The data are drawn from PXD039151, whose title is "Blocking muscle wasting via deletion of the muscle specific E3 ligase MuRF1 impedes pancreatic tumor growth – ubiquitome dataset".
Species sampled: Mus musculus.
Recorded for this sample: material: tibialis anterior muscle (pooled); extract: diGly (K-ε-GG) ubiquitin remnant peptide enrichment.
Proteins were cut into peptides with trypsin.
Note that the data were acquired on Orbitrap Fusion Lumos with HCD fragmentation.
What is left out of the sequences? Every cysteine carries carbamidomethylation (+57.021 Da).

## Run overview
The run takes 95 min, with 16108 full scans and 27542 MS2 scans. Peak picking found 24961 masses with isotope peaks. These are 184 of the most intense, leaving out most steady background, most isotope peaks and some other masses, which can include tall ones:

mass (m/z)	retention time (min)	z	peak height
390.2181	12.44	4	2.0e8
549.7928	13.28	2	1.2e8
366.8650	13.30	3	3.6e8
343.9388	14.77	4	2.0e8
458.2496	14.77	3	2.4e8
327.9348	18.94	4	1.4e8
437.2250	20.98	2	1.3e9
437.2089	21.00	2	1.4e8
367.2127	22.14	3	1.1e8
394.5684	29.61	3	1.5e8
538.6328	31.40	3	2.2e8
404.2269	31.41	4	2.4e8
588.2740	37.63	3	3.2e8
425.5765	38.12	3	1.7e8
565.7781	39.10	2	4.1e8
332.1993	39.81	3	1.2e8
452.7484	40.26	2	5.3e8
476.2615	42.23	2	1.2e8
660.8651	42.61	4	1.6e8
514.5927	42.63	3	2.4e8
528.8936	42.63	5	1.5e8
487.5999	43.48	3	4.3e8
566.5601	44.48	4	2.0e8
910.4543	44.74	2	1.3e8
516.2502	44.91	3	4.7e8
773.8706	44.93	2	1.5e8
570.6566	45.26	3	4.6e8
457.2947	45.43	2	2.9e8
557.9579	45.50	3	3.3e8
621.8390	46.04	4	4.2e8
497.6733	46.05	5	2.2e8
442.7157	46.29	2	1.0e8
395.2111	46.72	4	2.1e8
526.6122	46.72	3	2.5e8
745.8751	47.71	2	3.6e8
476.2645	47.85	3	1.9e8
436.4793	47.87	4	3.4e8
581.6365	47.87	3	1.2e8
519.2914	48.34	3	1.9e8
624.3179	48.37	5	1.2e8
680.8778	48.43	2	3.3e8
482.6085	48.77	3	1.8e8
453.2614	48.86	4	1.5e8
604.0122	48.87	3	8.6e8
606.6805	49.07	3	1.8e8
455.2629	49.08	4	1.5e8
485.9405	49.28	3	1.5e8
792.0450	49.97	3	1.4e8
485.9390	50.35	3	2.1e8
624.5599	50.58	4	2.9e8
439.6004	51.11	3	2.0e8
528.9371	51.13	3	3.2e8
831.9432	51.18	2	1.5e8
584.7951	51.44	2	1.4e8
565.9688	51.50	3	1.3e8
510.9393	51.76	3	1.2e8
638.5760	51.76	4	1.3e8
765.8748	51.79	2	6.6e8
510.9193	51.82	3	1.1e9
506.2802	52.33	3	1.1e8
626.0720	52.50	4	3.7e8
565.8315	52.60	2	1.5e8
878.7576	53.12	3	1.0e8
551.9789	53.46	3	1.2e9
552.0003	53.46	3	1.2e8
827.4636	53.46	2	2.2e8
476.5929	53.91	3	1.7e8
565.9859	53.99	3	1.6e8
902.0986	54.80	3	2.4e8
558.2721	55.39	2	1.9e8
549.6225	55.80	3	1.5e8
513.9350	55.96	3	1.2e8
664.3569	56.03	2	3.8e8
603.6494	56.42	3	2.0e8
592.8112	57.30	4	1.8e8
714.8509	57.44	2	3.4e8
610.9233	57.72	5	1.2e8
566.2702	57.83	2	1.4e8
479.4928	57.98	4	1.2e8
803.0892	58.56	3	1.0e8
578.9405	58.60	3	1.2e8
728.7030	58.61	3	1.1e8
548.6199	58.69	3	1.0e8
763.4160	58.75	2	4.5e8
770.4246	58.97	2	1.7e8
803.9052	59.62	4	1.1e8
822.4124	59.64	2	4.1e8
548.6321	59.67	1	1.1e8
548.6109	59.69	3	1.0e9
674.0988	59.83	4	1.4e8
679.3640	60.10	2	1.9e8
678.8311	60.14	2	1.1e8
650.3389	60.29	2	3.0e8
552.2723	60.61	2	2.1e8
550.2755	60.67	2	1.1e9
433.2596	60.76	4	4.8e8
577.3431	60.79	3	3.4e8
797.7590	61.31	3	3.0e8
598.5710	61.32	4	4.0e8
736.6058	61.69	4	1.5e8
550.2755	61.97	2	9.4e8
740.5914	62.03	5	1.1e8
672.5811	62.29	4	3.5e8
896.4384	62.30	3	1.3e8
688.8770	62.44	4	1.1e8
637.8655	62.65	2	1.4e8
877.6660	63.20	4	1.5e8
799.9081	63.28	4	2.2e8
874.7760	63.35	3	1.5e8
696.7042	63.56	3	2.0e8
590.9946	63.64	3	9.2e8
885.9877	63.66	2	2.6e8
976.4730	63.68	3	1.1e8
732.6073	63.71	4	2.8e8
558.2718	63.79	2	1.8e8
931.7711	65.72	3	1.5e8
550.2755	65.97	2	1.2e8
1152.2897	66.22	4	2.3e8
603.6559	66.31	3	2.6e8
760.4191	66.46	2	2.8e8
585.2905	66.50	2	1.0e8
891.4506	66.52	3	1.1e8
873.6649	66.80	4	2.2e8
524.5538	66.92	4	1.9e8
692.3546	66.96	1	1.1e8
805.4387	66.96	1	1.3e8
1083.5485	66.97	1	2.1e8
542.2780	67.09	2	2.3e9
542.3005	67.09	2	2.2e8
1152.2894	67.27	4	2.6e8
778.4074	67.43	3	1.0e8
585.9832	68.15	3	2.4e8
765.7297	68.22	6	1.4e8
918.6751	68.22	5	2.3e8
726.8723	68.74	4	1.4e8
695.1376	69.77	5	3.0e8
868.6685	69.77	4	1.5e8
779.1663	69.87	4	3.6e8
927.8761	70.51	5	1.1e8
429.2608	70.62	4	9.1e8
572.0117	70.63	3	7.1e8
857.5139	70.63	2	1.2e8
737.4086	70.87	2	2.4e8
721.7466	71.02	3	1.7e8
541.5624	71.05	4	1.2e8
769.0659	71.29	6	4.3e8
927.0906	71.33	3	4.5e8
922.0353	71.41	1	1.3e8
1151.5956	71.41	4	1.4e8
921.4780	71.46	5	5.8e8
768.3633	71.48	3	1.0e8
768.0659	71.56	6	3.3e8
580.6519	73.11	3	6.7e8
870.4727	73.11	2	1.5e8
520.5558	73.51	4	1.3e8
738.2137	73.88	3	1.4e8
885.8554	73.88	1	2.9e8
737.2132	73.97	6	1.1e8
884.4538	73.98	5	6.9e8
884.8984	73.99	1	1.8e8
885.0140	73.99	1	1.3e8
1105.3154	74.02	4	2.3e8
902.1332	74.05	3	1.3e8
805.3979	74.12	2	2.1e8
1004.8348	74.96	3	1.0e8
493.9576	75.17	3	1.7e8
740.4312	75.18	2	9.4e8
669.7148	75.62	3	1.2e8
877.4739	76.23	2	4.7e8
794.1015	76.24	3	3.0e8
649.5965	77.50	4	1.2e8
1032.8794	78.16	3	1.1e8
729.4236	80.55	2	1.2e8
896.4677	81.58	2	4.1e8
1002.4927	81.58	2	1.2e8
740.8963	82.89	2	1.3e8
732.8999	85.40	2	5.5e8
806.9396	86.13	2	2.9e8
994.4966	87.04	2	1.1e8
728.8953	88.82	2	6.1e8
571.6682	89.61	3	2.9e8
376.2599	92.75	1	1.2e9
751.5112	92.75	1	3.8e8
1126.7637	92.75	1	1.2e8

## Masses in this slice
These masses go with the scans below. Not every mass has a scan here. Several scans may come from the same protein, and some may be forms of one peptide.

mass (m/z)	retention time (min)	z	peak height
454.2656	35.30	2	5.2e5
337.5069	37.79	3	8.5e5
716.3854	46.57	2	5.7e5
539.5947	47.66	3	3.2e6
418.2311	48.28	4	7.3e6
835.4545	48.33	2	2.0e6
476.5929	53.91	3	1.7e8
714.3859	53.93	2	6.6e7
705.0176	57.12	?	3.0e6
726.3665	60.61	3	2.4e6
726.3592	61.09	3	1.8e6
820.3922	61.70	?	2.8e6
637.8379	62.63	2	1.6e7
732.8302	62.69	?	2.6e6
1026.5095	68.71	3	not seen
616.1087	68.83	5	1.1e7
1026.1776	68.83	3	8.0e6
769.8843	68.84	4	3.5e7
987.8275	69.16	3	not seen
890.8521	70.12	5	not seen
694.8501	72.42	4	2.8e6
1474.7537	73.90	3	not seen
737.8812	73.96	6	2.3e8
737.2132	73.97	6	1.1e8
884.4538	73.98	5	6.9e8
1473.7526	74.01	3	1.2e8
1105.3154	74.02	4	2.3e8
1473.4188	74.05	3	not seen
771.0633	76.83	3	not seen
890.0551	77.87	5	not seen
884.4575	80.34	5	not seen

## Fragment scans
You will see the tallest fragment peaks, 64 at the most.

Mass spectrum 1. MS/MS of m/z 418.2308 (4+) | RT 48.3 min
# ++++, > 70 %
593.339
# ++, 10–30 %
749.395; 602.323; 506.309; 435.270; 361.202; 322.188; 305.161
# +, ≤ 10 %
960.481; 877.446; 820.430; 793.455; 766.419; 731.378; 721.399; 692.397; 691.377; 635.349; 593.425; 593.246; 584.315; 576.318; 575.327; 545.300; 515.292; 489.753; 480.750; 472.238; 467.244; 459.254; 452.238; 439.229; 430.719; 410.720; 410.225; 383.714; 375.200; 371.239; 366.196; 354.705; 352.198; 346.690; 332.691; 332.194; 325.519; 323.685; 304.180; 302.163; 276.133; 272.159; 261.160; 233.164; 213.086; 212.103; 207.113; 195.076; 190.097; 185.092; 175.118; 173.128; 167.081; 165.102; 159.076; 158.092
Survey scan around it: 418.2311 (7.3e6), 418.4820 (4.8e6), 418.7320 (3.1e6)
Marked peaks: 175.118 (y1), 322.188 (y2), 435.270 (y3), 506.309 (y4), 593.339 (y5), 793.455 (y7), 371.239 (b2), 515.292 (b4), 602.323 (b5), 749.395 (b6), 375.200 (b6(2+)), 877.446 (b7), 439.229 (b7(2+)), 489.753 (b8(2+)), 158.092 (y1-17), 305.161 (y2-17), 575.327 (y5-18), 576.318 (y5-17), 584.315 (b5-18), 731.378 (b6-18), 366.196 (b6-18(2+)), 430.719 (b7-17(2+)), 960.481 (b8-18), 480.750 (b8-18(2+)), 721.399 (a6), 159.076 (internal SA), 233.164 (internal LF-28), 261.160 (internal LF), 272.159 (internal SAL), 276.133 (internal FQ), 332.194 (internal ALF)
Top candidate: KK[+114.0429]GSSFQTVSALFR
Estimated confidence: 85%
Close rivals: K[+114.0429]KGSSFQTVSALFR - 10%
The doubt is over which residue is modified.

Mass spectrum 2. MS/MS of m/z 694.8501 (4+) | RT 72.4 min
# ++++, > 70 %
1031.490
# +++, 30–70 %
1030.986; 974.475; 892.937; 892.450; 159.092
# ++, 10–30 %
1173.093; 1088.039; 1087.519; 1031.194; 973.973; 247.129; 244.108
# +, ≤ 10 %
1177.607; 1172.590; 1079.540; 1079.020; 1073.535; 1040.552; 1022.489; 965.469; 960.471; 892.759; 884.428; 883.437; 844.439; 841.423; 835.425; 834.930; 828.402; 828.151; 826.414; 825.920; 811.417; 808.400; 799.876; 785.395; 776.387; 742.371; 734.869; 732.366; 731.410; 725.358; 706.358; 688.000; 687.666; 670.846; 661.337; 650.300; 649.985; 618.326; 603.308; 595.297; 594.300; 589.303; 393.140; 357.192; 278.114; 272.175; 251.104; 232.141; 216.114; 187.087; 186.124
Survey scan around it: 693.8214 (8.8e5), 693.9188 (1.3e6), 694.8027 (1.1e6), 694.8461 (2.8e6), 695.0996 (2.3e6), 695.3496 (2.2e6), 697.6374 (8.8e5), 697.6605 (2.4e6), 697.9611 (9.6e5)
Marked peaks: 247.129 (y2), 603.308 (y5), 186.124 (b2), 594.300 (b6), 828.402 (b8), 1040.552 (b10), 1177.607 (b11), 589.303 (b11(2+)), 670.846 (b12(2+)), 706.358 (b13(2+)), 734.869 (b14(2+)), 785.395 (b15(2+)), 834.930 (b16(2+)), 892.450 (b17(2+)), 595.297 (b17(3+)), 973.973 (b18(2+)), 1030.986 (b19(2+)), 687.666 (b19(3+)), 725.358 (b20(3+)), 1172.590 (b22(2+)), 776.387 (b15-18(2+)), 825.920 (b16-18(2+)), 826.414 (b16-17(2+)), 883.437 (b17-18(2+)), 965.469 (b18-17(2+)), 1022.489 (b19-17(2+)), 1079.020 (b20-17(2+)), 216.114 (internal GW-28), 244.108 (internal GW), 278.114 (internal YN), 357.192 (internal IGW), 393.140 (internal DYN), 159.092 (immonium W), 688.000 (b19(3+) isotope), 835.425 (b16(2+) isotope), 974.475 (b18(2+) isotope), 1031.490 (b19(2+) isotope), 1173.093 (b22(2+) isotope)
Top candidate: GKAEAHFSLVHYAGTVDYNIIGWLD
Estimated confidence: 99%

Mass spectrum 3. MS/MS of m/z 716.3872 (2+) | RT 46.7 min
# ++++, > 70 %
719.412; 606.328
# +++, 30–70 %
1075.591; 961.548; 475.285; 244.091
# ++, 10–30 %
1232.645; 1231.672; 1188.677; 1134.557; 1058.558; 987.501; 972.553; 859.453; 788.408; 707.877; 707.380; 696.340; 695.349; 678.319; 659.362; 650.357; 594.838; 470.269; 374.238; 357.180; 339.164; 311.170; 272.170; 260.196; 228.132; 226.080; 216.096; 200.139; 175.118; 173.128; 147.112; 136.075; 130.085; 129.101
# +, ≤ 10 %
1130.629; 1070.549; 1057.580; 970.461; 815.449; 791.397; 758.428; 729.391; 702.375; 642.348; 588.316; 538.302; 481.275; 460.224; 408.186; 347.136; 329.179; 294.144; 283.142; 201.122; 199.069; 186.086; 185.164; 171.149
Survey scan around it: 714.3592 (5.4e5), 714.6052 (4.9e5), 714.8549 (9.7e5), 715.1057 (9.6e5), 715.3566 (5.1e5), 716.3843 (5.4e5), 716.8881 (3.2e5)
Marked peaks: 147.112 (y1), 260.196 (y2), 374.238 (y3), 475.285 (y4), 606.328 (y5), 719.412 (y6), 961.548 (y7), 481.275 (y7(2+)), 1075.591 (y8), 538.302 (y8(2+)), 1188.677 (y9), 594.838 (y9(2+)), 244.091 (b2), 357.180 (b3), 129.101 (y1-18), 130.085 (y1-17), 588.316 (y5-18), 702.375 (y6-17), 1057.580 (y8-18), 1058.558 (y8-17), 226.080 (b2-18), 339.164 (b3-18), 695.349 (b5-18), 696.340 (b5-17), 216.096 (a2), 329.179 (a3), 707.380 (precursor-18(2+)), 707.877 (precursor-17(2+)), 200.139 (internal NL-28), 228.132 (internal NL), 347.136 (internal MTN), 460.224 (internal LMTN), 470.269 (internal LNK[+114.0429])
Top candidate: ENLNK[+114.0429]LMTNLK
Estimated confidence: 99%

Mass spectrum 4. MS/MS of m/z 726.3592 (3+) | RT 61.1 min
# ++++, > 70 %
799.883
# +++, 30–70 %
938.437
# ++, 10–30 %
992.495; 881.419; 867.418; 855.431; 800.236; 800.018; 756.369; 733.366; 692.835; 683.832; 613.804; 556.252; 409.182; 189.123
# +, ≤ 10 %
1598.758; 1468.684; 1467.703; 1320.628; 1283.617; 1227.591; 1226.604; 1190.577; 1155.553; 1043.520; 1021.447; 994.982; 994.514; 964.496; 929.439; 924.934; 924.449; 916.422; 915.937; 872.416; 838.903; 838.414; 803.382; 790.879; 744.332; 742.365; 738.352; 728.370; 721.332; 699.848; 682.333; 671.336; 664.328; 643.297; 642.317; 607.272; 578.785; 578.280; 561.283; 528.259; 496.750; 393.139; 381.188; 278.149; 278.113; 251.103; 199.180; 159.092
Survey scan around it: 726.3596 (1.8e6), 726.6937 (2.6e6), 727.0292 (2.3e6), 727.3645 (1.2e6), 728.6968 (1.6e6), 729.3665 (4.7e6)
Marked peaks: 189.123 (y2), 409.182 (b4), 556.252 (b5), 756.369 (b7), 855.431 (b8), 992.495 (b9), 496.750 (b9(2+)), 1155.553 (b10), 578.280 (b10(2+)), 1226.604 (b11), 613.804 (b11(2+)), 1283.617 (b12), 642.317 (b12(2+)), 692.835 (b13(2+)), 742.365 (b14(2+)), 1598.758 (b15), 799.883 (b15(2+)), 881.419 (b16(2+)), 938.437 (b17(2+)), 994.982 (b18(2+)), 738.352 (b7-18), 683.832 (b13-18(2+)), 733.366 (b14-18(2+)), 790.879 (b15-18(2+)), 872.416 (b16-18(2+)), 929.439 (b17-18(2+)), 381.188 (a4), 528.259 (a5), 728.370 (a7), 964.496 (a9), 278.113 (internal YN), 393.139 (internal DYN), 578.785 (b10(2+) isotope)
Top candidate: AEAHFSLVHYAGTVDYNIIG
Estimated confidence: 99%

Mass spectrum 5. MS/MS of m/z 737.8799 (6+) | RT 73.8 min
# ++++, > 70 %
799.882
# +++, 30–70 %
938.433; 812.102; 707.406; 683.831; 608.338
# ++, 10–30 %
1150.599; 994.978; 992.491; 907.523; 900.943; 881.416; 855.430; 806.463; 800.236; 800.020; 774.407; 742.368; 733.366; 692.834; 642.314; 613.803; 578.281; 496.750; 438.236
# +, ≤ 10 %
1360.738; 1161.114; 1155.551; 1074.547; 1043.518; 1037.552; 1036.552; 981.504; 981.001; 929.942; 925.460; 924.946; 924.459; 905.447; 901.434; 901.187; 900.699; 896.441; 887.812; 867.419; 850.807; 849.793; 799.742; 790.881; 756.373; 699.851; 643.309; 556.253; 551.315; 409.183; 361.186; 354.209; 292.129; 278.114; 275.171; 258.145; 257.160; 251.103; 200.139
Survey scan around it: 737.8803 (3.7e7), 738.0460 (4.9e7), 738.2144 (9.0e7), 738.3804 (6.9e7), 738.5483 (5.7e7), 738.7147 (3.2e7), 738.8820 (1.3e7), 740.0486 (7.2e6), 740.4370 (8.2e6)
Against scan 4, this peptide measures about 2245.18 Da heavier. Recurring here: scan 4's b11(2+), b12(2+), b13(2+), b14(2+), b15(2+), b16(2+), b17(2+) and b18(2+).
Marked peaks: 275.171 (y2), 438.236 (y3), 551.315 (y4), 608.338 (y5), 707.406 (y6), 354.209 (y6(2+)), 806.463 (y7), 907.523 (y8), 1036.552 (y9), 1150.599 (y10), 1360.738 (y12), 1037.552 (y18(2+)), 1161.114 (y20(2+)), 774.407 (y20(3+)), 812.102 (y21(3+)), 849.793 (y22(3+)), 887.812 (y23(3+)), 409.183 (b4), 556.253 (b5), 756.373 (b7), 855.430 (b8), 992.491 (b9), 496.750 (b9(2+)), 1155.551 (b10), 578.281 (b10(2+)), 613.803 (b11(2+)), 642.314 (b12(2+)), 692.834 (b13(2+)), 742.368 (b14(2+)), 799.882 (b15(2+)), 881.416 (b16(2+)), 938.433 (b17(2+)), 994.978 (b18(2+)), 257.160 (y2-18), 258.145 (y2-17), 683.831 (b13-18(2+)), 733.366 (b14-18(2+)), 790.881 (b15-18(2+)), 278.114 (internal YN), 292.129 (internal YQ), 361.186 (internal IGW[+3.9949])
Top candidate: AEAHFSLVHYAGTVDYNIIGW[+3.9949]LDKNKDPLNETVVGLYQK
Estimated confidence: 85%

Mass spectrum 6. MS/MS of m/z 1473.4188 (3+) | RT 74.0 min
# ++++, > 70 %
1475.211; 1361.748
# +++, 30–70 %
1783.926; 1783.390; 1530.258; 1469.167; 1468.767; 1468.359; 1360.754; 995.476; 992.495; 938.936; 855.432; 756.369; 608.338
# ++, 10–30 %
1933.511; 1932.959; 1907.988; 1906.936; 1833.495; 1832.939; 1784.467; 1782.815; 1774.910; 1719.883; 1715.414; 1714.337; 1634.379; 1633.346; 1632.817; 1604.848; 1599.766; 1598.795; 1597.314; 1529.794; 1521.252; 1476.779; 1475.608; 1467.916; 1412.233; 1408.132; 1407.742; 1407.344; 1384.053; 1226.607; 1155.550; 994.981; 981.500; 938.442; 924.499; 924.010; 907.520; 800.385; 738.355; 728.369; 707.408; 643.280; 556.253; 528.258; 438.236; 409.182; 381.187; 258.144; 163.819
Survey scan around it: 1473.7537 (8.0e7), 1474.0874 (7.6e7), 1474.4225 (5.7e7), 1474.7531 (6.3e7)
Relative to scan 5, this peptide measures about 4.00 Da lighter. Shared peaks include that scan's b10, b17(2+), b18(2+), y3, y5, y6, y8 and y12.
Marked peaks: 438.236 (y3), 608.338 (y5), 707.408 (y6), 907.520 (y8), 1360.754 (y12), 409.182 (b4), 556.253 (b5), 643.280 (b6), 756.369 (b7), 855.432 (b8), 992.495 (b9), 1155.550 (b10), 1226.607 (b11), 938.442 (b17(2+)), 994.981 (b18(2+)), 258.144 (y2-17), 738.355 (b7-18), 1521.252 (b27-17(2+)), 381.187 (a4), 528.258 (a5), 728.369 (a7), 938.936 (b17(2+) isotope), 995.476 (b18(2+) isotope), 1361.748 (y12 isotope)
Top candidate: AEAHFSLVHYAGTVDYNIIGWLDKNKDPLNETVVGLYQK
Estimated confidence: 90%

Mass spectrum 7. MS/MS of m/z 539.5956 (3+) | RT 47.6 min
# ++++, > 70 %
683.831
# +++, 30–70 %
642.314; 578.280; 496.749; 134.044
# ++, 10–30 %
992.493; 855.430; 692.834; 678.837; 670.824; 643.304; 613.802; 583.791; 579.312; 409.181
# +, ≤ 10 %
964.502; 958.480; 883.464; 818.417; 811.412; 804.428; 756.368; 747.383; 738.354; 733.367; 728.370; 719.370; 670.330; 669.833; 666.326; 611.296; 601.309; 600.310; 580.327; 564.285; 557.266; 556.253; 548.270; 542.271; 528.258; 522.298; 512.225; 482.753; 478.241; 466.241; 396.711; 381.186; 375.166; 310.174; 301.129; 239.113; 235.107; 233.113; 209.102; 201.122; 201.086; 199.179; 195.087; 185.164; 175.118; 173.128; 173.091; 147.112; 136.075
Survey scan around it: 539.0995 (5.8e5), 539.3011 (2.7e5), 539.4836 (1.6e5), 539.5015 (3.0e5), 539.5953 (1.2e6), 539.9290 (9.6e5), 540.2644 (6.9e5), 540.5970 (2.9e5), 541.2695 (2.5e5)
Relative to scan 4, the neutral mass is about 560.29 Da lighter. Recurring here: that scan's b7, b8, b9, b9(2+), b10(2+), b11(2+), b12(2+) and b13(2+).
Marked peaks: 134.044 (y1), 233.113 (y2), 201.086 (b2), 409.181 (b4), 556.253 (b5), 756.368 (b7), 855.430 (b8), 992.493 (b9), 496.749 (b9(2+)), 578.280 (b10(2+)), 613.802 (b11(2+)), 642.314 (b12(2+)), 692.834 (b13(2+)), 738.354 (b7-18), 683.831 (b13-18(2+)), 733.367 (b14-18(2+)), 173.091 (a2), 381.186 (a4), 528.258 (a5), 728.370 (a7), 964.502 (a9), 173.128 (internal SL-28), 201.122 (internal SL), 209.102 (internal AH), 235.107 (internal FS), 301.129 (internal HY), 136.075 (immonium Y)
Top candidate: AEAHFSLVHYAGTVD
Estimated confidence: 99%

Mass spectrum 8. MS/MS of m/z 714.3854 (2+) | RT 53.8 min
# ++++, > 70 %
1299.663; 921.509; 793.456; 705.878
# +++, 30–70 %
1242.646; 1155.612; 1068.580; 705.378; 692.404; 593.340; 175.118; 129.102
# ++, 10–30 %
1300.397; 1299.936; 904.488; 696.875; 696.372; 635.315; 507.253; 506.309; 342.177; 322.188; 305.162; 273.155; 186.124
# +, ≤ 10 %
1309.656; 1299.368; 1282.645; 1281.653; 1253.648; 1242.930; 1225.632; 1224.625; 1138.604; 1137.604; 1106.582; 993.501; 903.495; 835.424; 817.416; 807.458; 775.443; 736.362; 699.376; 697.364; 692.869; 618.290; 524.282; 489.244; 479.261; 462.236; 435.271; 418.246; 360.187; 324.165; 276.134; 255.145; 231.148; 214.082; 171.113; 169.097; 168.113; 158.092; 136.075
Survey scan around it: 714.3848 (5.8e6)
Against scan 1, this peptide measures about 242.14 Da lighter. The peaks in common include scan 1's y1, y2, y3, y4, y5 and y7. Moved by the same mass: that scan's b4 to 273.155 (b3 here), b5 to 360.187 (b4 here), b6 to 507.253 (b5 here), b7 to 635.315 (b6 here).
Marked peaks: 175.118 (y1), 322.188 (y2), 435.271 (y3), 506.309 (y4), 593.340 (y5), 692.404 (y6), 793.456 (y7), 921.509 (y8), 1068.580 (y9), 1155.612 (y10), 1242.646 (y11), 1299.663 (y12), 186.124 (b2), 273.155 (b3), 360.187 (b4), 507.253 (b5), 635.315 (b6), 736.362 (b7), 835.424 (b8), 993.501 (b10), 1106.582 (b11), 1253.648 (b12), 158.092 (y1-17), 305.162 (y2-17), 418.246 (y3-17), 775.443 (y7-18), 903.495 (y8-18), 904.488 (y8-17), 1137.604 (y10-18), 1224.625 (y11-18), 1225.632 (y11-17), 1281.653 (y12-18), 1282.645 (y12-17), 168.113 (b2-18), 169.097 (b2-17), 255.145 (b3-18), 342.177 (b4-18), 489.244 (b5-18), 618.290 (b6-17), 817.416 (b8-18), 479.261 (a5), 705.378 (precursor-18(2+)), 705.878 (precursor-17(2+)), 276.134 (internal FQ), 1138.604 (y10-18 isotope)
Top candidate: KGSSFQTVSALFR
Estimated confidence: 99%

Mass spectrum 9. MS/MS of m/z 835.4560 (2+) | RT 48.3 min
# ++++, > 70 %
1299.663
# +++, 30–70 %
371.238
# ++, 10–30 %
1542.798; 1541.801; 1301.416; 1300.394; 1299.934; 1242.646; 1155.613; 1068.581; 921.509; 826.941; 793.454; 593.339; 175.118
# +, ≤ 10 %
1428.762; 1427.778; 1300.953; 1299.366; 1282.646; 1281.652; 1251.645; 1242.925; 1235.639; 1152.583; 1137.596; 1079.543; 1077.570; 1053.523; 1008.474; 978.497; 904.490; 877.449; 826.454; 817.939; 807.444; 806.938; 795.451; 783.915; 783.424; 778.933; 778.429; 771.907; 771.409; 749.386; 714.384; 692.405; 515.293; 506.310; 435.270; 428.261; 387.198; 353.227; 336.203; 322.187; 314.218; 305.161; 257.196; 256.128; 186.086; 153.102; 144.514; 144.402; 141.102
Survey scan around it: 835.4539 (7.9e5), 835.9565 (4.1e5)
Same neutral mass as scan 1, at another charge and at about the same time. Shared peaks include scan 1's b6, b7, y1, y2, y3, y4, y5 and y7.
Marked peaks: 175.118 (y1), 322.187 (y2), 435.270 (y3), 506.310 (y4), 593.339 (y5), 692.405 (y6), 793.454 (y7), 921.509 (y8), 1068.581 (y9), 1155.613 (y10), 1242.646 (y11), 1299.663 (y12), 1541.801 (y13), 771.409 (y13(2+)), 371.238 (b2), 428.261 (b3), 515.293 (b4), 749.386 (b6), 877.449 (b7), 978.497 (b8), 1077.570 (b9), 1235.639 (b11), 305.161 (y2-17), 904.490 (y8-17), 1137.596 (y10-18), 1281.652 (y12-18), 1282.646 (y12-17), 353.227 (b2-18), 826.454 (precursor-18(2+)), 826.941 (precursor-17(2+)), 387.198 (internal K[+114.0429]GS), 771.907 (y13(2+) isotope), 1542.798 (y13 isotope)
Top candidate: KK[+114.0429]GSSFQTVSALFR
Estimated confidence: 60%
Close rivals: K[+114.0429]KGSSFQTVSALFR - 40%
The doubt is over which residue is modified.

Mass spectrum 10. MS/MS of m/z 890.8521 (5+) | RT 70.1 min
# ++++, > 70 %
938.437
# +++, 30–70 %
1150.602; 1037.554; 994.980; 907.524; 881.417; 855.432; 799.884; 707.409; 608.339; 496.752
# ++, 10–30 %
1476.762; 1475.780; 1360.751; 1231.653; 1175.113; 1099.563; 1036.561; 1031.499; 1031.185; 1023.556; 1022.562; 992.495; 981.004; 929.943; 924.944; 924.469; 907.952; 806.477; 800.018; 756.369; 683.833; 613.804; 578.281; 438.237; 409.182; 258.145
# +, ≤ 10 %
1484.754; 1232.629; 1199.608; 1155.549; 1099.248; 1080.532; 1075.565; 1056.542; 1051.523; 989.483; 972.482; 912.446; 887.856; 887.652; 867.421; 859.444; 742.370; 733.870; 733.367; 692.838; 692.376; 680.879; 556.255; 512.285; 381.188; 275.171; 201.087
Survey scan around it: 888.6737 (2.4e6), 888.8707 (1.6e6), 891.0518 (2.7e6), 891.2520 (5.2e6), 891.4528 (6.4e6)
Compared with scan 6, this peptide measures about 31.99 Da heavier. Shared peaks include that scan's b10, b17(2+), b18(2+), y3, y5, y6, y8 and y12.
Marked peaks: 275.171 (y2), 438.237 (y3), 608.339 (y5), 707.409 (y6), 806.477 (y7), 907.524 (y8), 1036.561 (y9), 1150.602 (y10), 1360.751 (y12), 680.879 (y12(2+)), 1475.780 (y13), 1037.554 (y18(2+)), 1175.113 (y20(2+)), 1231.653 (y21(2+)), 1056.542 (y27(3+)), 1075.565 (y28(3+)), 1099.248 (y29(3+)), 201.087 (b2), 409.182 (b4), 556.255 (b5), 756.369 (b7), 855.432 (b8), 992.495 (b9), 496.752 (b9(2+)), 1155.549 (b10), 578.281 (b10(2+)), 613.804 (b11(2+)), 692.838 (b13(2+)), 742.370 (b14(2+)), 799.884 (b15(2+)), 881.417 (b16(2+)), 938.437 (b17(2+)), 994.980 (b18(2+)), 1051.523 (b19(2+)), 258.145 (y2-17), 683.833 (b13-18(2+)), 733.367 (b14-18(2+)), 381.188 (a4), 733.870 (b14-18(2+) isotope)
Top candidate: AEAHFSLVHYAGTVDYNIIGW[+31.9898]LDKNKDPLNETVVGLYQK
Estimated confidence: 85%

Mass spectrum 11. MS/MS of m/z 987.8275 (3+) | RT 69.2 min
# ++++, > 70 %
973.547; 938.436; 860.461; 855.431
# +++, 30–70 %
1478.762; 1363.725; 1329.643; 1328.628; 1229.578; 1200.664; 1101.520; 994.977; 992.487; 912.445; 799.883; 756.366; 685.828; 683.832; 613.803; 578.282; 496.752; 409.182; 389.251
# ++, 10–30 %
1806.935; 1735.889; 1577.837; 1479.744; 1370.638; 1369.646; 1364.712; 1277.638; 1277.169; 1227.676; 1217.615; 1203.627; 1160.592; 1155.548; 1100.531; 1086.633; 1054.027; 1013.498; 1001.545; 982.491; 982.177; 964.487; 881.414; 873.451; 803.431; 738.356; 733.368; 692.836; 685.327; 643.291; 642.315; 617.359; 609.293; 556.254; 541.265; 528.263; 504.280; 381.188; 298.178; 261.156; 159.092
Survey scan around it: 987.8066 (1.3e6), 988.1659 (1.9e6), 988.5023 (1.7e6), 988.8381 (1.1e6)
Relative to scan 4, the neutral mass is about 784.40 Da heavier. Shared peaks include that scan's b10(2+), b11(2+), b12(2+), b13(2+), b15(2+), b16(2+), b17(2+) and b18(2+). Moved by the same mass: that scan's y2 to 973.547 (y8 here).
Marked peaks: 261.156 (y2), 389.251 (y3), 504.280 (y4), 617.359 (y5), 803.431 (y6), 860.461 (y7), 973.547 (y8), 1086.633 (y9), 1200.664 (y10), 1363.725 (y11), 1478.762 (y12), 1577.837 (y13), 1735.889 (y15), 1806.935 (y16), 1054.027 (y18(2+)), 1203.627 (y21(2+)), 1277.169 (y22(2+)), 409.182 (b4), 556.254 (b5), 643.291 (b6), 756.366 (b7), 855.431 (b8), 992.487 (b9), 496.752 (b9(2+)), 1155.548 (b10), 578.282 (b10(2+)), 613.803 (b11(2+)), 642.315 (b12(2+)), 692.836 (b13(2+)), 799.883 (b15(2+)), 881.414 (b16(2+)), 938.436 (b17(2+)), 994.977 (b18(2+)), 738.356 (b7-18), 683.832 (b13-18(2+)), 733.368 (b14-18(2+)), 381.188 (a4), 982.177 (precursor-17(3+)), 159.092 (immonium W)
Top candidate: AEAHFSLVHYAGTVDYNIIGWLDKNK
Estimated confidence: 90%

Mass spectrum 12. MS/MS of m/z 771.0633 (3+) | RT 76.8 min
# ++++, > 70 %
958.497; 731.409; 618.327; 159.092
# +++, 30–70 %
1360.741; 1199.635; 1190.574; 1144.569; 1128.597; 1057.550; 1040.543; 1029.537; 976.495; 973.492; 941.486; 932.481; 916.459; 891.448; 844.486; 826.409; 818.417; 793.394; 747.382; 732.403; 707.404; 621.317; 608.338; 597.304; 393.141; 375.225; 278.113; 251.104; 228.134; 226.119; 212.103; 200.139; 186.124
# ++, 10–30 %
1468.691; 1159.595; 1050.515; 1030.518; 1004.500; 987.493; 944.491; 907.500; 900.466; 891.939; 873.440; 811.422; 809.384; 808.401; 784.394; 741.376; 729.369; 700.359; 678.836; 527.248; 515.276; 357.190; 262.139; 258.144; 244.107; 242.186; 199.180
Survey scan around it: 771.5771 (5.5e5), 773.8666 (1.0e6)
Marked peaks: 262.139 (y2), 375.225 (y3), 618.327 (y5), 731.409 (y6), 844.486 (y7), 747.382 (b6), 818.417 (b7), 976.495 (b9), 1190.574 (b11), 973.492 (y17-18(2+)), 1030.518 (y18-17(2+)), 729.369 (b6-18), 1057.550 (b10-18), 258.144 (internal GTV), 357.190 (internal IGW), 393.141 (internal DYN), 159.092 (immonium W)
Top candidate: FSLVHYAGTVDYNIIGWLDK
Estimated confidence: 90%

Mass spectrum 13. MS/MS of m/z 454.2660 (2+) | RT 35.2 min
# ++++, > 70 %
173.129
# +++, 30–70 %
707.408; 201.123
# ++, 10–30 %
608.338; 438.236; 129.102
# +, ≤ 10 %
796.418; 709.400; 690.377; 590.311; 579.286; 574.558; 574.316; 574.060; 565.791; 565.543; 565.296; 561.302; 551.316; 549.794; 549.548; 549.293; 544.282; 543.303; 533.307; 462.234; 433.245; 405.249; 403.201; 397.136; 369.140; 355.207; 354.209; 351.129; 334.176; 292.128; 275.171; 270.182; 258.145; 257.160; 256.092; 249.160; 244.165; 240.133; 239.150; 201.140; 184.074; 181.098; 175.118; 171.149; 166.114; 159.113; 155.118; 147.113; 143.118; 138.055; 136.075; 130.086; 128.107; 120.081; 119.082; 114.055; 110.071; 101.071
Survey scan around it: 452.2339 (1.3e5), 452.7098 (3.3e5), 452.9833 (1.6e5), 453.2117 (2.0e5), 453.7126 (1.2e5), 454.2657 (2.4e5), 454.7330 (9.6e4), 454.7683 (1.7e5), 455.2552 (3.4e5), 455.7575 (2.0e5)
Against scan 6, this peptide measures about 3510.72 Da lighter. Shared peaks include that scan's y3, y5 and y6.
Marked peaks: 147.113 (y1), 275.171 (y2), 438.236 (y3), 551.316 (y4), 608.338 (y5), 707.408 (y6), 354.209 (y6(2+)), 201.123 (b2), 129.102 (y1-18), 130.086 (y1-17), 257.160 (y2-18), 258.145 (y2-17), 533.307 (y4-18), 690.377 (y6-17), 173.129 (a2), 270.182 (internal VGL), 292.128 (internal YQ), 334.176 (internal GLY), 433.245 (internal VGLY), 462.234 (internal GLYQ), 101.071 (immonium Q), 136.075 (immonium Y)
Top candidate: TVVGLYQK
Estimated confidence: 99%

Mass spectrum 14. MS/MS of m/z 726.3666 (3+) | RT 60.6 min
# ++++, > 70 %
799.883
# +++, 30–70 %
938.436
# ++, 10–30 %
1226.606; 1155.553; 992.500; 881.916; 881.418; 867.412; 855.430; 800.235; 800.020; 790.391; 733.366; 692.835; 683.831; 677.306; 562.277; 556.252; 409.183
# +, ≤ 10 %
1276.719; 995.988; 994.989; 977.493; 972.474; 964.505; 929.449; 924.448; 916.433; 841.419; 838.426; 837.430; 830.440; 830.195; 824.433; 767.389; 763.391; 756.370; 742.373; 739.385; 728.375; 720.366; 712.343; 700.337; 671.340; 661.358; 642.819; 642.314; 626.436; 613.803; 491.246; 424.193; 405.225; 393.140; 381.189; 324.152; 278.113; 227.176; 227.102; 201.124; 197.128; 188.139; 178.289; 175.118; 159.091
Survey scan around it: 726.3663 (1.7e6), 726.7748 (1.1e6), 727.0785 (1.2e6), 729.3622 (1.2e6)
The same precursor as scan 4 and at about the same time. Recurring here: that scan's b11(2+), b12(2+), b13(2+), b14(2+), b15(2+), b16(2+), b17(2+) and b18(2+).
Marked peaks: 409.183 (b4), 556.252 (b5), 756.370 (b7), 855.430 (b8), 992.500 (b9), 1155.553 (b10), 1226.606 (b11), 613.803 (b11(2+)), 642.314 (b12(2+)), 692.835 (b13(2+)), 742.373 (b14(2+)), 799.883 (b15(2+)), 881.418 (b16(2+)), 938.436 (b17(2+)), 994.989 (b18(2+)), 677.306 (y6-17), 837.430 (b8-18), 683.831 (b13-18(2+)), 733.366 (b14-18(2+)), 929.449 (b17-18(2+)), 381.189 (a4), 728.375 (a7), 964.505 (a9), 720.366 (precursor-18(3+)), 201.124 (internal SL), 227.176 (internal II), 278.113 (internal YN), 393.140 (internal DYN), 642.819 (b12(2+) isotope), 881.916 (b16(2+) isotope)
Top candidate: AEAHFSLVHYAGTVDYNIIG
Estimated confidence: 90%

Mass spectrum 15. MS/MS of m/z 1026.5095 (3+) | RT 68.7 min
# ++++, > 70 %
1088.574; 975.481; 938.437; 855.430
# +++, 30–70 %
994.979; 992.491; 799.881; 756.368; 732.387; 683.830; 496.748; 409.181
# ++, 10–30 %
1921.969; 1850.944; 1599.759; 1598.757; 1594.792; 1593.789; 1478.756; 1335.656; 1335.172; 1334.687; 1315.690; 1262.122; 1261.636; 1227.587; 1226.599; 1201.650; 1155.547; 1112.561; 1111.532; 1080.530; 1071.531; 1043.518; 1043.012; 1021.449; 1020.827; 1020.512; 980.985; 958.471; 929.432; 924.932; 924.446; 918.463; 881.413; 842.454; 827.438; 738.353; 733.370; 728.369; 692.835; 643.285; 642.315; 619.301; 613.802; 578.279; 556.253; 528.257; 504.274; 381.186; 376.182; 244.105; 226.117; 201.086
Marked peaks: 504.274 (y3), 619.301 (y4), 732.387 (y5), 918.463 (y6), 975.481 (y7), 1088.574 (y8), 1201.650 (y9), 1315.690 (y10), 1478.756 (y11), 1593.789 (y12), 1850.944 (y15), 1921.969 (y16), 1043.012 (y17(2+)), 1111.532 (y18(2+)), 1334.687 (y22(2+)), 201.086 (b2), 409.181 (b4), 556.253 (b5), 643.285 (b6), 756.368 (b7), 855.430 (b8), 992.491 (b9), 496.748 (b9(2+)), 1155.547 (b10), 578.279 (b10(2+)), 1226.599 (b11), 613.802 (b11(2+)), 642.315 (b12(2+)), 692.835 (b13(2+)), 1598.757 (b15), 799.881 (b15(2+)), 881.413 (b16(2+)), 938.437 (b17(2+)), 994.979 (b18(2+)), 958.471 (y7-17), 1071.531 (y8-17), 738.353 (b7-18), 683.830 (b13-18(2+)), 733.370 (b14-18(2+)), 929.432 (b17-18(2+)), 381.186 (a4), 528.257 (a5), 728.369 (a7), 827.438 (a8), 1020.512 (precursor-17(3+)), 244.105 (internal GW), 1043.518 (y17(2+) isotope), 1594.792 (y12 isotope), 1599.759 (b15 isotope)
Top candidate: AEAHFSLVHYAGTVDYNIIGWLDK[+114.0429]N[+0.9840]K as its M+1 isotope
Estimated confidence: 90%

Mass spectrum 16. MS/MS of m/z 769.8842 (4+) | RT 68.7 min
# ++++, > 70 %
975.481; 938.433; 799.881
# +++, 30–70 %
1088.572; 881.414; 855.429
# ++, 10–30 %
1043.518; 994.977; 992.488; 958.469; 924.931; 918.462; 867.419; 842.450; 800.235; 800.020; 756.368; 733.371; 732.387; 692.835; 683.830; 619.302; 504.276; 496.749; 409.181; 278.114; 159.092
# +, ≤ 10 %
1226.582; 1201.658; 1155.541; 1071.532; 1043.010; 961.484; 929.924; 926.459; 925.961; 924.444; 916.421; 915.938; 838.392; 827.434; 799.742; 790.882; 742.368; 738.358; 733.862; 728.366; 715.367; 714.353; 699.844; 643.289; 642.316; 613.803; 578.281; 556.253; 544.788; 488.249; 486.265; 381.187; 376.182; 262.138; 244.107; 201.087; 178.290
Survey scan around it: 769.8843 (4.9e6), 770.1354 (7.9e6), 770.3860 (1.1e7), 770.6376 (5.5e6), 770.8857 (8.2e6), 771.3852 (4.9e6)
Relative to scan 11, the neutral mass is about 115.05 Da heavier. Recurring here: scan 11's b10(2+), b11(2+), b12(2+), b13(2+), b15(2+), b16(2+), b17(2+) and b18(2+). Moved by the same mass: that scan's y6 to 918.462, y8 to 1088.572, y9 to 1201.658.
Marked peaks: 262.138 (y2), 504.276 (y3), 619.302 (y4), 732.387 (y5), 918.462 (y6), 975.481 (y7), 488.249 (y7(2+)), 1088.572 (y8), 544.788 (y8(2+)), 1201.658 (y9), 925.961 (y15(2+)), 961.484 (y16(2+)), 1043.010 (y17(2+)), 201.087 (b2), 409.181 (b4), 556.253 (b5), 643.289 (b6), 756.368 (b7), 855.429 (b8), 992.488 (b9), 496.749 (b9(2+)), 1155.541 (b10), 578.281 (b10(2+)), 1226.582 (b11), 613.803 (b11(2+)), 642.316 (b12(2+)), 692.835 (b13(2+)), 742.368 (b14(2+)), 799.881 (b15(2+)), 881.414 (b16(2+)), 938.433 (b17(2+)), 994.977 (b18(2+)), 486.265 (y3-18), 715.367 (y5-17), 958.469 (y7-17), 1071.532 (y8-17), 738.358 (b7-18), 683.830 (b13-18(2+)), 733.371 (b14-18(2+)), 790.882 (b15-18(2+)), 929.924 (b17-17(2+)), 381.187 (a4), 728.366 (a7), 827.434 (a8), 244.107 (internal GW), 278.114 (internal YN), 159.092 (immonium W), 926.459 (y15(2+) isotope), 1043.518 (y17(2+) isotope)
Top candidate: AEAHFSLVHYAGTVDYNIIGWLDK[+114.0429]N[+0.9840]K
Estimated confidence: 90%

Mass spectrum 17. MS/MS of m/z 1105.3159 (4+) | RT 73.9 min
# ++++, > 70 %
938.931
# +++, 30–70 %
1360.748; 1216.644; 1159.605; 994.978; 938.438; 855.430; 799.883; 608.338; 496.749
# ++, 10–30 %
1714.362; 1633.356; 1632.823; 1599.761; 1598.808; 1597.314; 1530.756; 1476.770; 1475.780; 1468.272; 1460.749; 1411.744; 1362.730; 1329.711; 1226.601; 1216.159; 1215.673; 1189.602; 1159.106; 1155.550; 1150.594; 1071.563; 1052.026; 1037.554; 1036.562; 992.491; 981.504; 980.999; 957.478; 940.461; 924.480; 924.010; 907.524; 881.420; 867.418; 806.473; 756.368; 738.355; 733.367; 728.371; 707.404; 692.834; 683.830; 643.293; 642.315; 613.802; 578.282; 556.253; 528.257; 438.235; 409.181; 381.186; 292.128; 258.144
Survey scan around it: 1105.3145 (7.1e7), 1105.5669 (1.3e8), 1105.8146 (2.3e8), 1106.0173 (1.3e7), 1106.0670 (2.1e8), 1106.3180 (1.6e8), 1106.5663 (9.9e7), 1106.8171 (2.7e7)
Same neutral mass as scan 6, at another charge and at about the same time. Recurring here: scan 6's b11, b17(2+), b18(2+), y3, y5, y6, y8 and y12.
Marked peaks: 438.235 (y3), 608.338 (y5), 707.404 (y6), 806.473 (y7), 907.524 (y8), 1036.562 (y9), 1150.594 (y10), 1360.748 (y12), 1475.780 (y13), 1037.554 (y18(2+)), 1159.106 (y20(2+)), 1215.673 (y21(2+)), 1468.272 (y25(2+)), 409.181 (b4), 556.253 (b5), 643.293 (b6), 756.368 (b7), 855.430 (b8), 992.491 (b9), 496.749 (b9(2+)), 1155.550 (b10), 578.282 (b10(2+)), 1226.601 (b11), 613.802 (b11(2+)), 642.315 (b12(2+)), 692.834 (b13(2+)), 799.883 (b15(2+)), 881.420 (b16(2+)), 938.438 (b17(2+)), 994.978 (b18(2+)), 258.144 (y2-17), 738.355 (b7-18), 683.830 (b13-18(2+)), 733.367 (b14-18(2+)), 381.186 (a4), 528.257 (a5), 728.371 (a7), 292.128 (internal YQ), 938.931 (b17(2+) isotope), 1159.605 (y20(2+) isotope)
Top candidate: AEAHFSLVHYAGTVDYNIIGWLDKNKDPLNETVVGLYQK
Estimated confidence: 99%

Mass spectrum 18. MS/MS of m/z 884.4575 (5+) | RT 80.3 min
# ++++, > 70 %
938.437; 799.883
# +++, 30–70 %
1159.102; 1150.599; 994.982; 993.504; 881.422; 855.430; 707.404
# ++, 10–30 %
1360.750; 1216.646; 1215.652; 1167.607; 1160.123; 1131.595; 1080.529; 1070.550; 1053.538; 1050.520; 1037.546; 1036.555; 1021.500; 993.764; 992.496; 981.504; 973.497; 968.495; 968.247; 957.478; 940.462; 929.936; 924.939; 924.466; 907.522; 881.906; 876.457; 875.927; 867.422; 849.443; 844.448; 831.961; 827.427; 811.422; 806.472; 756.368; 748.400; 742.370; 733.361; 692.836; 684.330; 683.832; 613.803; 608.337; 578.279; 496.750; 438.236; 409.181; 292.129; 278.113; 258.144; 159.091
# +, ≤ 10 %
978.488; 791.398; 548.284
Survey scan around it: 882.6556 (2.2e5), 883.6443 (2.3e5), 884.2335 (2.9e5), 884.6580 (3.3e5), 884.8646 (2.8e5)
Same neutral mass as scan 6, in a different charge state, but 6 min later. Shared peaks include scan 6's b9, b17(2+), b18(2+), y3, y5, y6, y8 and y12.
Marked peaks: 438.236 (y3), 608.337 (y5), 707.404 (y6), 806.472 (y7), 907.522 (y8), 1036.555 (y9), 1150.599 (y10), 1360.750 (y12), 1037.546 (y18(2+)), 1159.102 (y20(2+)), 1215.652 (y21(2+)), 409.181 (b4), 756.368 (b7), 855.430 (b8), 992.496 (b9), 496.750 (b9(2+)), 578.279 (b10(2+)), 613.803 (b11(2+)), 692.836 (b13(2+)), 742.370 (b14(2+)), 799.883 (b15(2+)), 881.422 (b16(2+)), 938.437 (b17(2+)), 994.982 (b18(2+)), 258.144 (y2-17), 683.832 (b13-18(2+)), 733.361 (b14-18(2+)), 929.936 (b17-17(2+)), 278.113 (internal YN), 292.129 (internal YQ), 159.091 (immonium W), 684.330 (b13-18(2+) isotope)
Top candidate: AEAHFSLVHYAGTVDYNIIGWLDKNKDPLNETVVGLYQK
Estimated confidence: 99%

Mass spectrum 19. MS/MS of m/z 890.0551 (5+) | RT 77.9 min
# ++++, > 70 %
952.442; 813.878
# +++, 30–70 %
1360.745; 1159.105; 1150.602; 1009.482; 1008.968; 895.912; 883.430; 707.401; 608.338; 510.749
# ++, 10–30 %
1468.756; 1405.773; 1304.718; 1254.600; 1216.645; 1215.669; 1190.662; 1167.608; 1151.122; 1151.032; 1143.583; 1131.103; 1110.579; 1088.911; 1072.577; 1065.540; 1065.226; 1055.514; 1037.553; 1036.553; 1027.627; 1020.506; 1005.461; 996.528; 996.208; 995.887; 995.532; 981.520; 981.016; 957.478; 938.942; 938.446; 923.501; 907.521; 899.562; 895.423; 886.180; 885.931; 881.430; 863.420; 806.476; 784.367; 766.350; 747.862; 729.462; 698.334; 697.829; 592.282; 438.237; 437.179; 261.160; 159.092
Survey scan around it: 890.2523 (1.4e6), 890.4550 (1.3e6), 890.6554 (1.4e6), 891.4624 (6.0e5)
Relative to scan 18, the neutral mass is about 27.99 Da heavier. The peaks in common include that scan's y7, y8, y9, y10, y12, y18(2+), y20(2+) and y21(2+). Shifted by that mass, divided by the ion's charge: that scan's b4 to 437.179, b7 to 784.367, b8 to 883.430, b9 to 1020.506, b9(2+) to 510.749.
Marked peaks: 438.237 (y3), 608.338 (y5), 707.401 (y6), 806.476 (y7), 907.521 (y8), 1036.553 (y9), 1150.602 (y10), 1360.745 (y12), 923.501 (y16(2+)), 981.016 (y17(2+)), 1037.553 (y18(2+)), 1159.105 (y20(2+)), 1215.669 (y21(2+)), 437.179 (b4), 784.367 (b7), 883.430 (b8), 1020.506 (b9), 510.749 (b9(2+)), 592.282 (b10(2+)), 1254.600 (b11), 813.878 (b15(2+)), 895.423 (b16(2+)), 952.442 (b17(2+)), 1008.968 (b18(2+)), 766.350 (b7-18), 697.829 (b13-18(2+)), 159.092 (immonium W), 698.334 (b13-18(2+) isotope), 981.520 (y17(2+) isotope)
Top candidate: [+27.9949]-AEAHFSLVHYAGTVDYNIIGWLDKNKDPLNETVVGLYQK
Estimated confidence: 65%

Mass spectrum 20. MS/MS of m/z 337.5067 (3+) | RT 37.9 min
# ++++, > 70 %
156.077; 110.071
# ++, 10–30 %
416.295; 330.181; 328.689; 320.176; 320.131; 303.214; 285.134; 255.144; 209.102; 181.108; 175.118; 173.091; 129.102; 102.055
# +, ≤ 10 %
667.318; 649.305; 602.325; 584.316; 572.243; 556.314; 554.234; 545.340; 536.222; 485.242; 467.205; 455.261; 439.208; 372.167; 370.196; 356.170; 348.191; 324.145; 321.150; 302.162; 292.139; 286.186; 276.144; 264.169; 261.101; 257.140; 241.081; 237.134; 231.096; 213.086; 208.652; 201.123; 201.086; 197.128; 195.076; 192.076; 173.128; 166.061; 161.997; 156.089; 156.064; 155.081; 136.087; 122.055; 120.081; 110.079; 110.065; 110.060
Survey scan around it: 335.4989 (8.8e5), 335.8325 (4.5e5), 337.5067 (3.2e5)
Marked peaks: 156.077 (y1), 255.144 (y2), 455.261 (y4), 602.325 (y5), 370.196 (y6(2+)), 201.086 (b2), 237.134 (y2-18), 584.316 (y5-18), 173.091 (a2), 173.128 (internal SL-28), 181.108 (internal AH-28), 201.123 (internal SL), 209.102 (internal AH), 257.140 (internal HF-28), 285.134 (internal HF), 330.181 (internal FSL-18), 348.191 (internal FSL), 356.170 (internal AHF), 372.167 (internal HFS), 102.055 (immonium E), 110.071 (immonium H), 120.081 (immonium F)
Top candidate: AEAHFSLVH
Estimated confidence: 99%

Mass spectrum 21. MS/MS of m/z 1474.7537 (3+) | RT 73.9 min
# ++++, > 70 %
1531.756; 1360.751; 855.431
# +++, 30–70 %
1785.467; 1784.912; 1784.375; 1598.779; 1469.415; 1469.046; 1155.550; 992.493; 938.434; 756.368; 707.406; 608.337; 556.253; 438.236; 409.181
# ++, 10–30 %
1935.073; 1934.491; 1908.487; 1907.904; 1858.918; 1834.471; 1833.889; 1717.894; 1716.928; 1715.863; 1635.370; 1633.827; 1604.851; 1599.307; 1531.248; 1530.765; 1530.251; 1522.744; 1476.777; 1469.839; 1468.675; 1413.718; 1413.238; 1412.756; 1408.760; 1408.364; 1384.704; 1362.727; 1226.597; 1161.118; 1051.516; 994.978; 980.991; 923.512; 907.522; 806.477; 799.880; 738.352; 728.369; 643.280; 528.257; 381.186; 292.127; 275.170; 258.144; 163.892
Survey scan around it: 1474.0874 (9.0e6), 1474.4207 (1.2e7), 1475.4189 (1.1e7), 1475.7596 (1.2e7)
Same neutral mass as scan 5, at another charge and at about the same time. Recurring here: that scan's y2, y3, y5, y6, y7, y8, y12 and y20(2+).
Marked peaks: 275.170 (y2), 438.236 (y3), 608.337 (y5), 707.406 (y6), 806.477 (y7), 907.522 (y8), 1360.751 (y12), 1717.894 (y15), 923.512 (y16(2+)), 1161.118 (y20(2+)), 1412.756 (y24(2+)), 1715.863 (y30(2+)), 1784.375 (y31(2+)), 409.181 (b4), 556.253 (b5), 643.280 (b6), 756.368 (b7), 855.431 (b8), 992.493 (b9), 1155.550 (b10), 1226.597 (b11), 1598.779 (b15), 799.880 (b15(2+)), 938.434 (b17(2+)), 994.978 (b18(2+)), 1051.516 (b19(2+)), 1531.756 (b27(2+)), 258.144 (y2-17), 738.352 (b7-18), 1522.744 (b27-18(2+)), 381.186 (a4), 528.257 (a5), 728.369 (a7), 292.127 (internal YQ)
Top candidate: AEAHFSLVHYAGTVDYNIIGW[+3.9949]LDKNKDPLNETVVGLYQK
Estimated confidence: 85%

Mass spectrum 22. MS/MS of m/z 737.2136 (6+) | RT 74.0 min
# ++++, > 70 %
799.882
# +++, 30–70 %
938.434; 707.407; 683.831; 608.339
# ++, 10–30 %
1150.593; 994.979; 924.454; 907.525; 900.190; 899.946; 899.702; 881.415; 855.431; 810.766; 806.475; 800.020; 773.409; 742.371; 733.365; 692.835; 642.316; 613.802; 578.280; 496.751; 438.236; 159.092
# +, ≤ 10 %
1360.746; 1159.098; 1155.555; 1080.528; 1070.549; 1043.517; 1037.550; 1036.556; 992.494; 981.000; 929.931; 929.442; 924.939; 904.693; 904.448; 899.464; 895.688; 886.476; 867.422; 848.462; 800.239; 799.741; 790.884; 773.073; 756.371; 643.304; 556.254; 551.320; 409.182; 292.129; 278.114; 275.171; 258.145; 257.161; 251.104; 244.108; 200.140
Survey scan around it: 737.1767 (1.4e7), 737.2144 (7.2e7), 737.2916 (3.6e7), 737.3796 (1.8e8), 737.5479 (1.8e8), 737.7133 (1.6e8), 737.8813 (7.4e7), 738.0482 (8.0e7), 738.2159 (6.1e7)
Same neutral mass as scan 6, in a different charge state and at about the same time. Shared peaks include scan 6's b10, b17(2+), b18(2+), y3, y5, y6, y8 and y12.
Marked peaks: 275.171 (y2), 438.236 (y3), 551.320 (y4), 608.339 (y5), 707.407 (y6), 806.475 (y7), 907.525 (y8), 1036.556 (y9), 1150.593 (y10), 1360.746 (y12), 1037.550 (y18(2+)), 1159.098 (y20(2+)), 773.073 (y20(3+)), 810.766 (y21(3+)), 848.462 (y22(3+)), 886.476 (y23(3+)), 409.182 (b4), 556.254 (b5), 756.371 (b7), 855.431 (b8), 992.494 (b9), 496.751 (b9(2+)), 1155.555 (b10), 578.280 (b10(2+)), 613.802 (b11(2+)), 642.316 (b12(2+)), 692.835 (b13(2+)), 742.371 (b14(2+)), 799.882 (b15(2+)), 881.415 (b16(2+)), 938.434 (b17(2+)), 994.979 (b18(2+)), 257.161 (y2-18), 258.145 (y2-17), 683.831 (b13-18(2+)), 733.365 (b14-18(2+)), 790.884 (b15-18(2+)), 929.442 (b17-18(2+)), 929.931 (b17-17(2+)), 244.108 (internal GW), 278.114 (internal YN), 292.129 (internal YQ), 159.092 (immonium W), 773.409 (y20(3+) isotope)
Top candidate: AEAHFSLVHYAGTVDYNIIGWLDKNKDPLNETVVGLYQK
Estimated confidence: 99%

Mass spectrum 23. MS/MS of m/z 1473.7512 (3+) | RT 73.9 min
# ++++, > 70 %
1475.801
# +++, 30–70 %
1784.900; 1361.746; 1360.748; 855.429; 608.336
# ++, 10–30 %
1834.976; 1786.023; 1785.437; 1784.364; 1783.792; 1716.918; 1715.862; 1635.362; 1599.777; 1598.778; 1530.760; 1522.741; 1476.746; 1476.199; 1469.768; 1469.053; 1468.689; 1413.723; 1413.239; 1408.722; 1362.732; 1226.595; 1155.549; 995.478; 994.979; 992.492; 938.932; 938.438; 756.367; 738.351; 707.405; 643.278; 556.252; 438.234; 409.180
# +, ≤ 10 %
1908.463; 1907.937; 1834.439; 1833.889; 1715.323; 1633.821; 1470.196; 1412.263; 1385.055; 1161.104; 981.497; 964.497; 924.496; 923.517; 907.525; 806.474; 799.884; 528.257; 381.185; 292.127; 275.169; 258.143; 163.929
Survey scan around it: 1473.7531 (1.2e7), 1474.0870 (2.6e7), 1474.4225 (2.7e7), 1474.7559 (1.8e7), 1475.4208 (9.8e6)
Marked peaks: 275.169 (y2), 438.234 (y3), 608.336 (y5), 707.405 (y6), 806.474 (y7), 907.525 (y8), 1360.748 (y12), 1475.801 (y13), 923.517 (y16(2+)), 409.180 (b4), 556.252 (b5), 643.278 (b6), 756.367 (b7), 855.429 (b8), 992.492 (b9), 1155.549 (b10), 1226.595 (b11), 1598.778 (b15), 799.884 (b15(2+)), 938.438 (b17(2+)), 994.979 (b18(2+)), 258.143 (y2-17), 738.351 (b7-18), 381.185 (a4), 528.257 (a5), 964.497 (a9), 292.127 (internal YQ), 938.932 (b17(2+) isotope), 995.478 (b18(2+) isotope), 1361.746 (y12 isotope), 1599.777 (b15 isotope)
Top candidate: AEAHFSLVHYAGTVDYNIIGWLDKNKDPLNETVVGLYQK as its M+1 isotope
Estimated confidence: 50%
Close rivals: AEAHFSLVHYAGTVDYNIIGWLDKNKDPLN[+0.9840]ETVVGLYQK - 30%; AEAHFSLVHYAGTVDYNIIGWLDKN[+0.9840]KDPLNETVVGLYQK - 15%
The 1 Da shift has two readings: isotope or deamidation.

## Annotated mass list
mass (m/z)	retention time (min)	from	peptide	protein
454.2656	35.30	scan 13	TVVGLYQK	Myh4 (or a close relative)
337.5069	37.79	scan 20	AEAHFSLVH	Myh4 (or a close relative)
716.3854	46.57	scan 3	ENLNK[+114.0429]LMTNLK	Myh4 (or a close relative)
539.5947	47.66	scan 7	AEAHFSLVHYAGTVD	Myh4 (or a close relative)
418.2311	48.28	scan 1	KK[+114.0429]GSSFQTVSALFR (site uncertain)	Myh4 (or a close relative)
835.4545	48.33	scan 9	KK[+114.0429]GSSFQTVSALFR (site uncertain)	Myh4 (or a close relative)
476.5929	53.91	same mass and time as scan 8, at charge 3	KGSSFQTVSALFR	Myh4 (or a close relative)
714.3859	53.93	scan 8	KGSSFQTVSALFR	Myh4 (or a close relative)
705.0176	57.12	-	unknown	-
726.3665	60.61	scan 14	AEAHFSLVHYAGTVDYNIIG	Myh4
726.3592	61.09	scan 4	AEAHFSLVHYAGTVDYNIIG	Myh4
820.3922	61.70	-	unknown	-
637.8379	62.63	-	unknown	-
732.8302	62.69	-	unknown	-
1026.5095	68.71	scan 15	AEAHFSLVHYAGTVDYNIIGWLDK[+114.0429]N[+0.9840]K as its M+1 isotope	Myh4
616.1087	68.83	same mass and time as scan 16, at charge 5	AEAHFSLVHYAGTVDYNIIGWLDK[+114.0429]N[+0.9840]K	Myh4
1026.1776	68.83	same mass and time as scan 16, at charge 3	AEAHFSLVHYAGTVDYNIIGWLDK[+114.0429]N[+0.9840]K	Myh4
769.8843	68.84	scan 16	AEAHFSLVHYAGTVDYNIIGWLDK[+114.0429]N[+0.9840]K	Myh4
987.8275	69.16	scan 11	AEAHFSLVHYAGTVDYNIIGWLDKNK	Myh4
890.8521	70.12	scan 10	AEAHFSLVHYAGTVDYNIIGW[+31.9898]LDKNKDPLNETVVGLYQK	Myh4
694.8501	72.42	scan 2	GKAEAHFSLVHYAGTVDYNIIGWLD	Myh4
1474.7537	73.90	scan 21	AEAHFSLVHYAGTVDYNIIGW[+3.9949]LDKNKDPLNETVVGLYQK	Myh4
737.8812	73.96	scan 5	AEAHFSLVHYAGTVDYNIIGW[+3.9949]LDKNKDPLNETVVGLYQK	Myh4
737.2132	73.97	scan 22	AEAHFSLVHYAGTVDYNIIGWLDKNKDPLNETVVGLYQK	Myh4
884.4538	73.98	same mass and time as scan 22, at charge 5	AEAHFSLVHYAGTVDYNIIGWLDKNKDPLNETVVGLYQK	Myh4
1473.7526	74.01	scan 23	AEAHFSLVHYAGTVDYNIIGWLDKNKDPLNETVVGLYQK as its M+1 isotope (uncertain)	Myh4
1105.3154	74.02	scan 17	AEAHFSLVHYAGTVDYNIIGWLDKNKDPLNETVVGLYQK	Myh4
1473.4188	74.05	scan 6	AEAHFSLVHYAGTVDYNIIGWLDKNKDPLNETVVGLYQK	Myh4
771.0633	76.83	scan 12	FSLVHYAGTVDYNIIGWLDK	Myh4
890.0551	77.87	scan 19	[+27.9949]-AEAHFSLVHYAGTVDYNIIGWLDKNKDPLNETVVGLYQK (uncertain)	Myh4, if the peptide is right
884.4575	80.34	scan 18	AEAHFSLVHYAGTVDYNIIGWLDKNKDPLNETVVGLYQK	Myh4

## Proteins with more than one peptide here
- Scans 1, 2, 3, 4, 5, 6, 7, 8, 9, 10, 11, 12, 13, 14, 15, 16, 17, 18, 20, 21, 22 and 23: 11 peptides of Myosin-4 (Myh4, Q5SX39). These scans cover residues 574-614 and 643-667 of its 1939 residues. 6 of the peptides could also come from a close relative. Scan 19 may belong here too.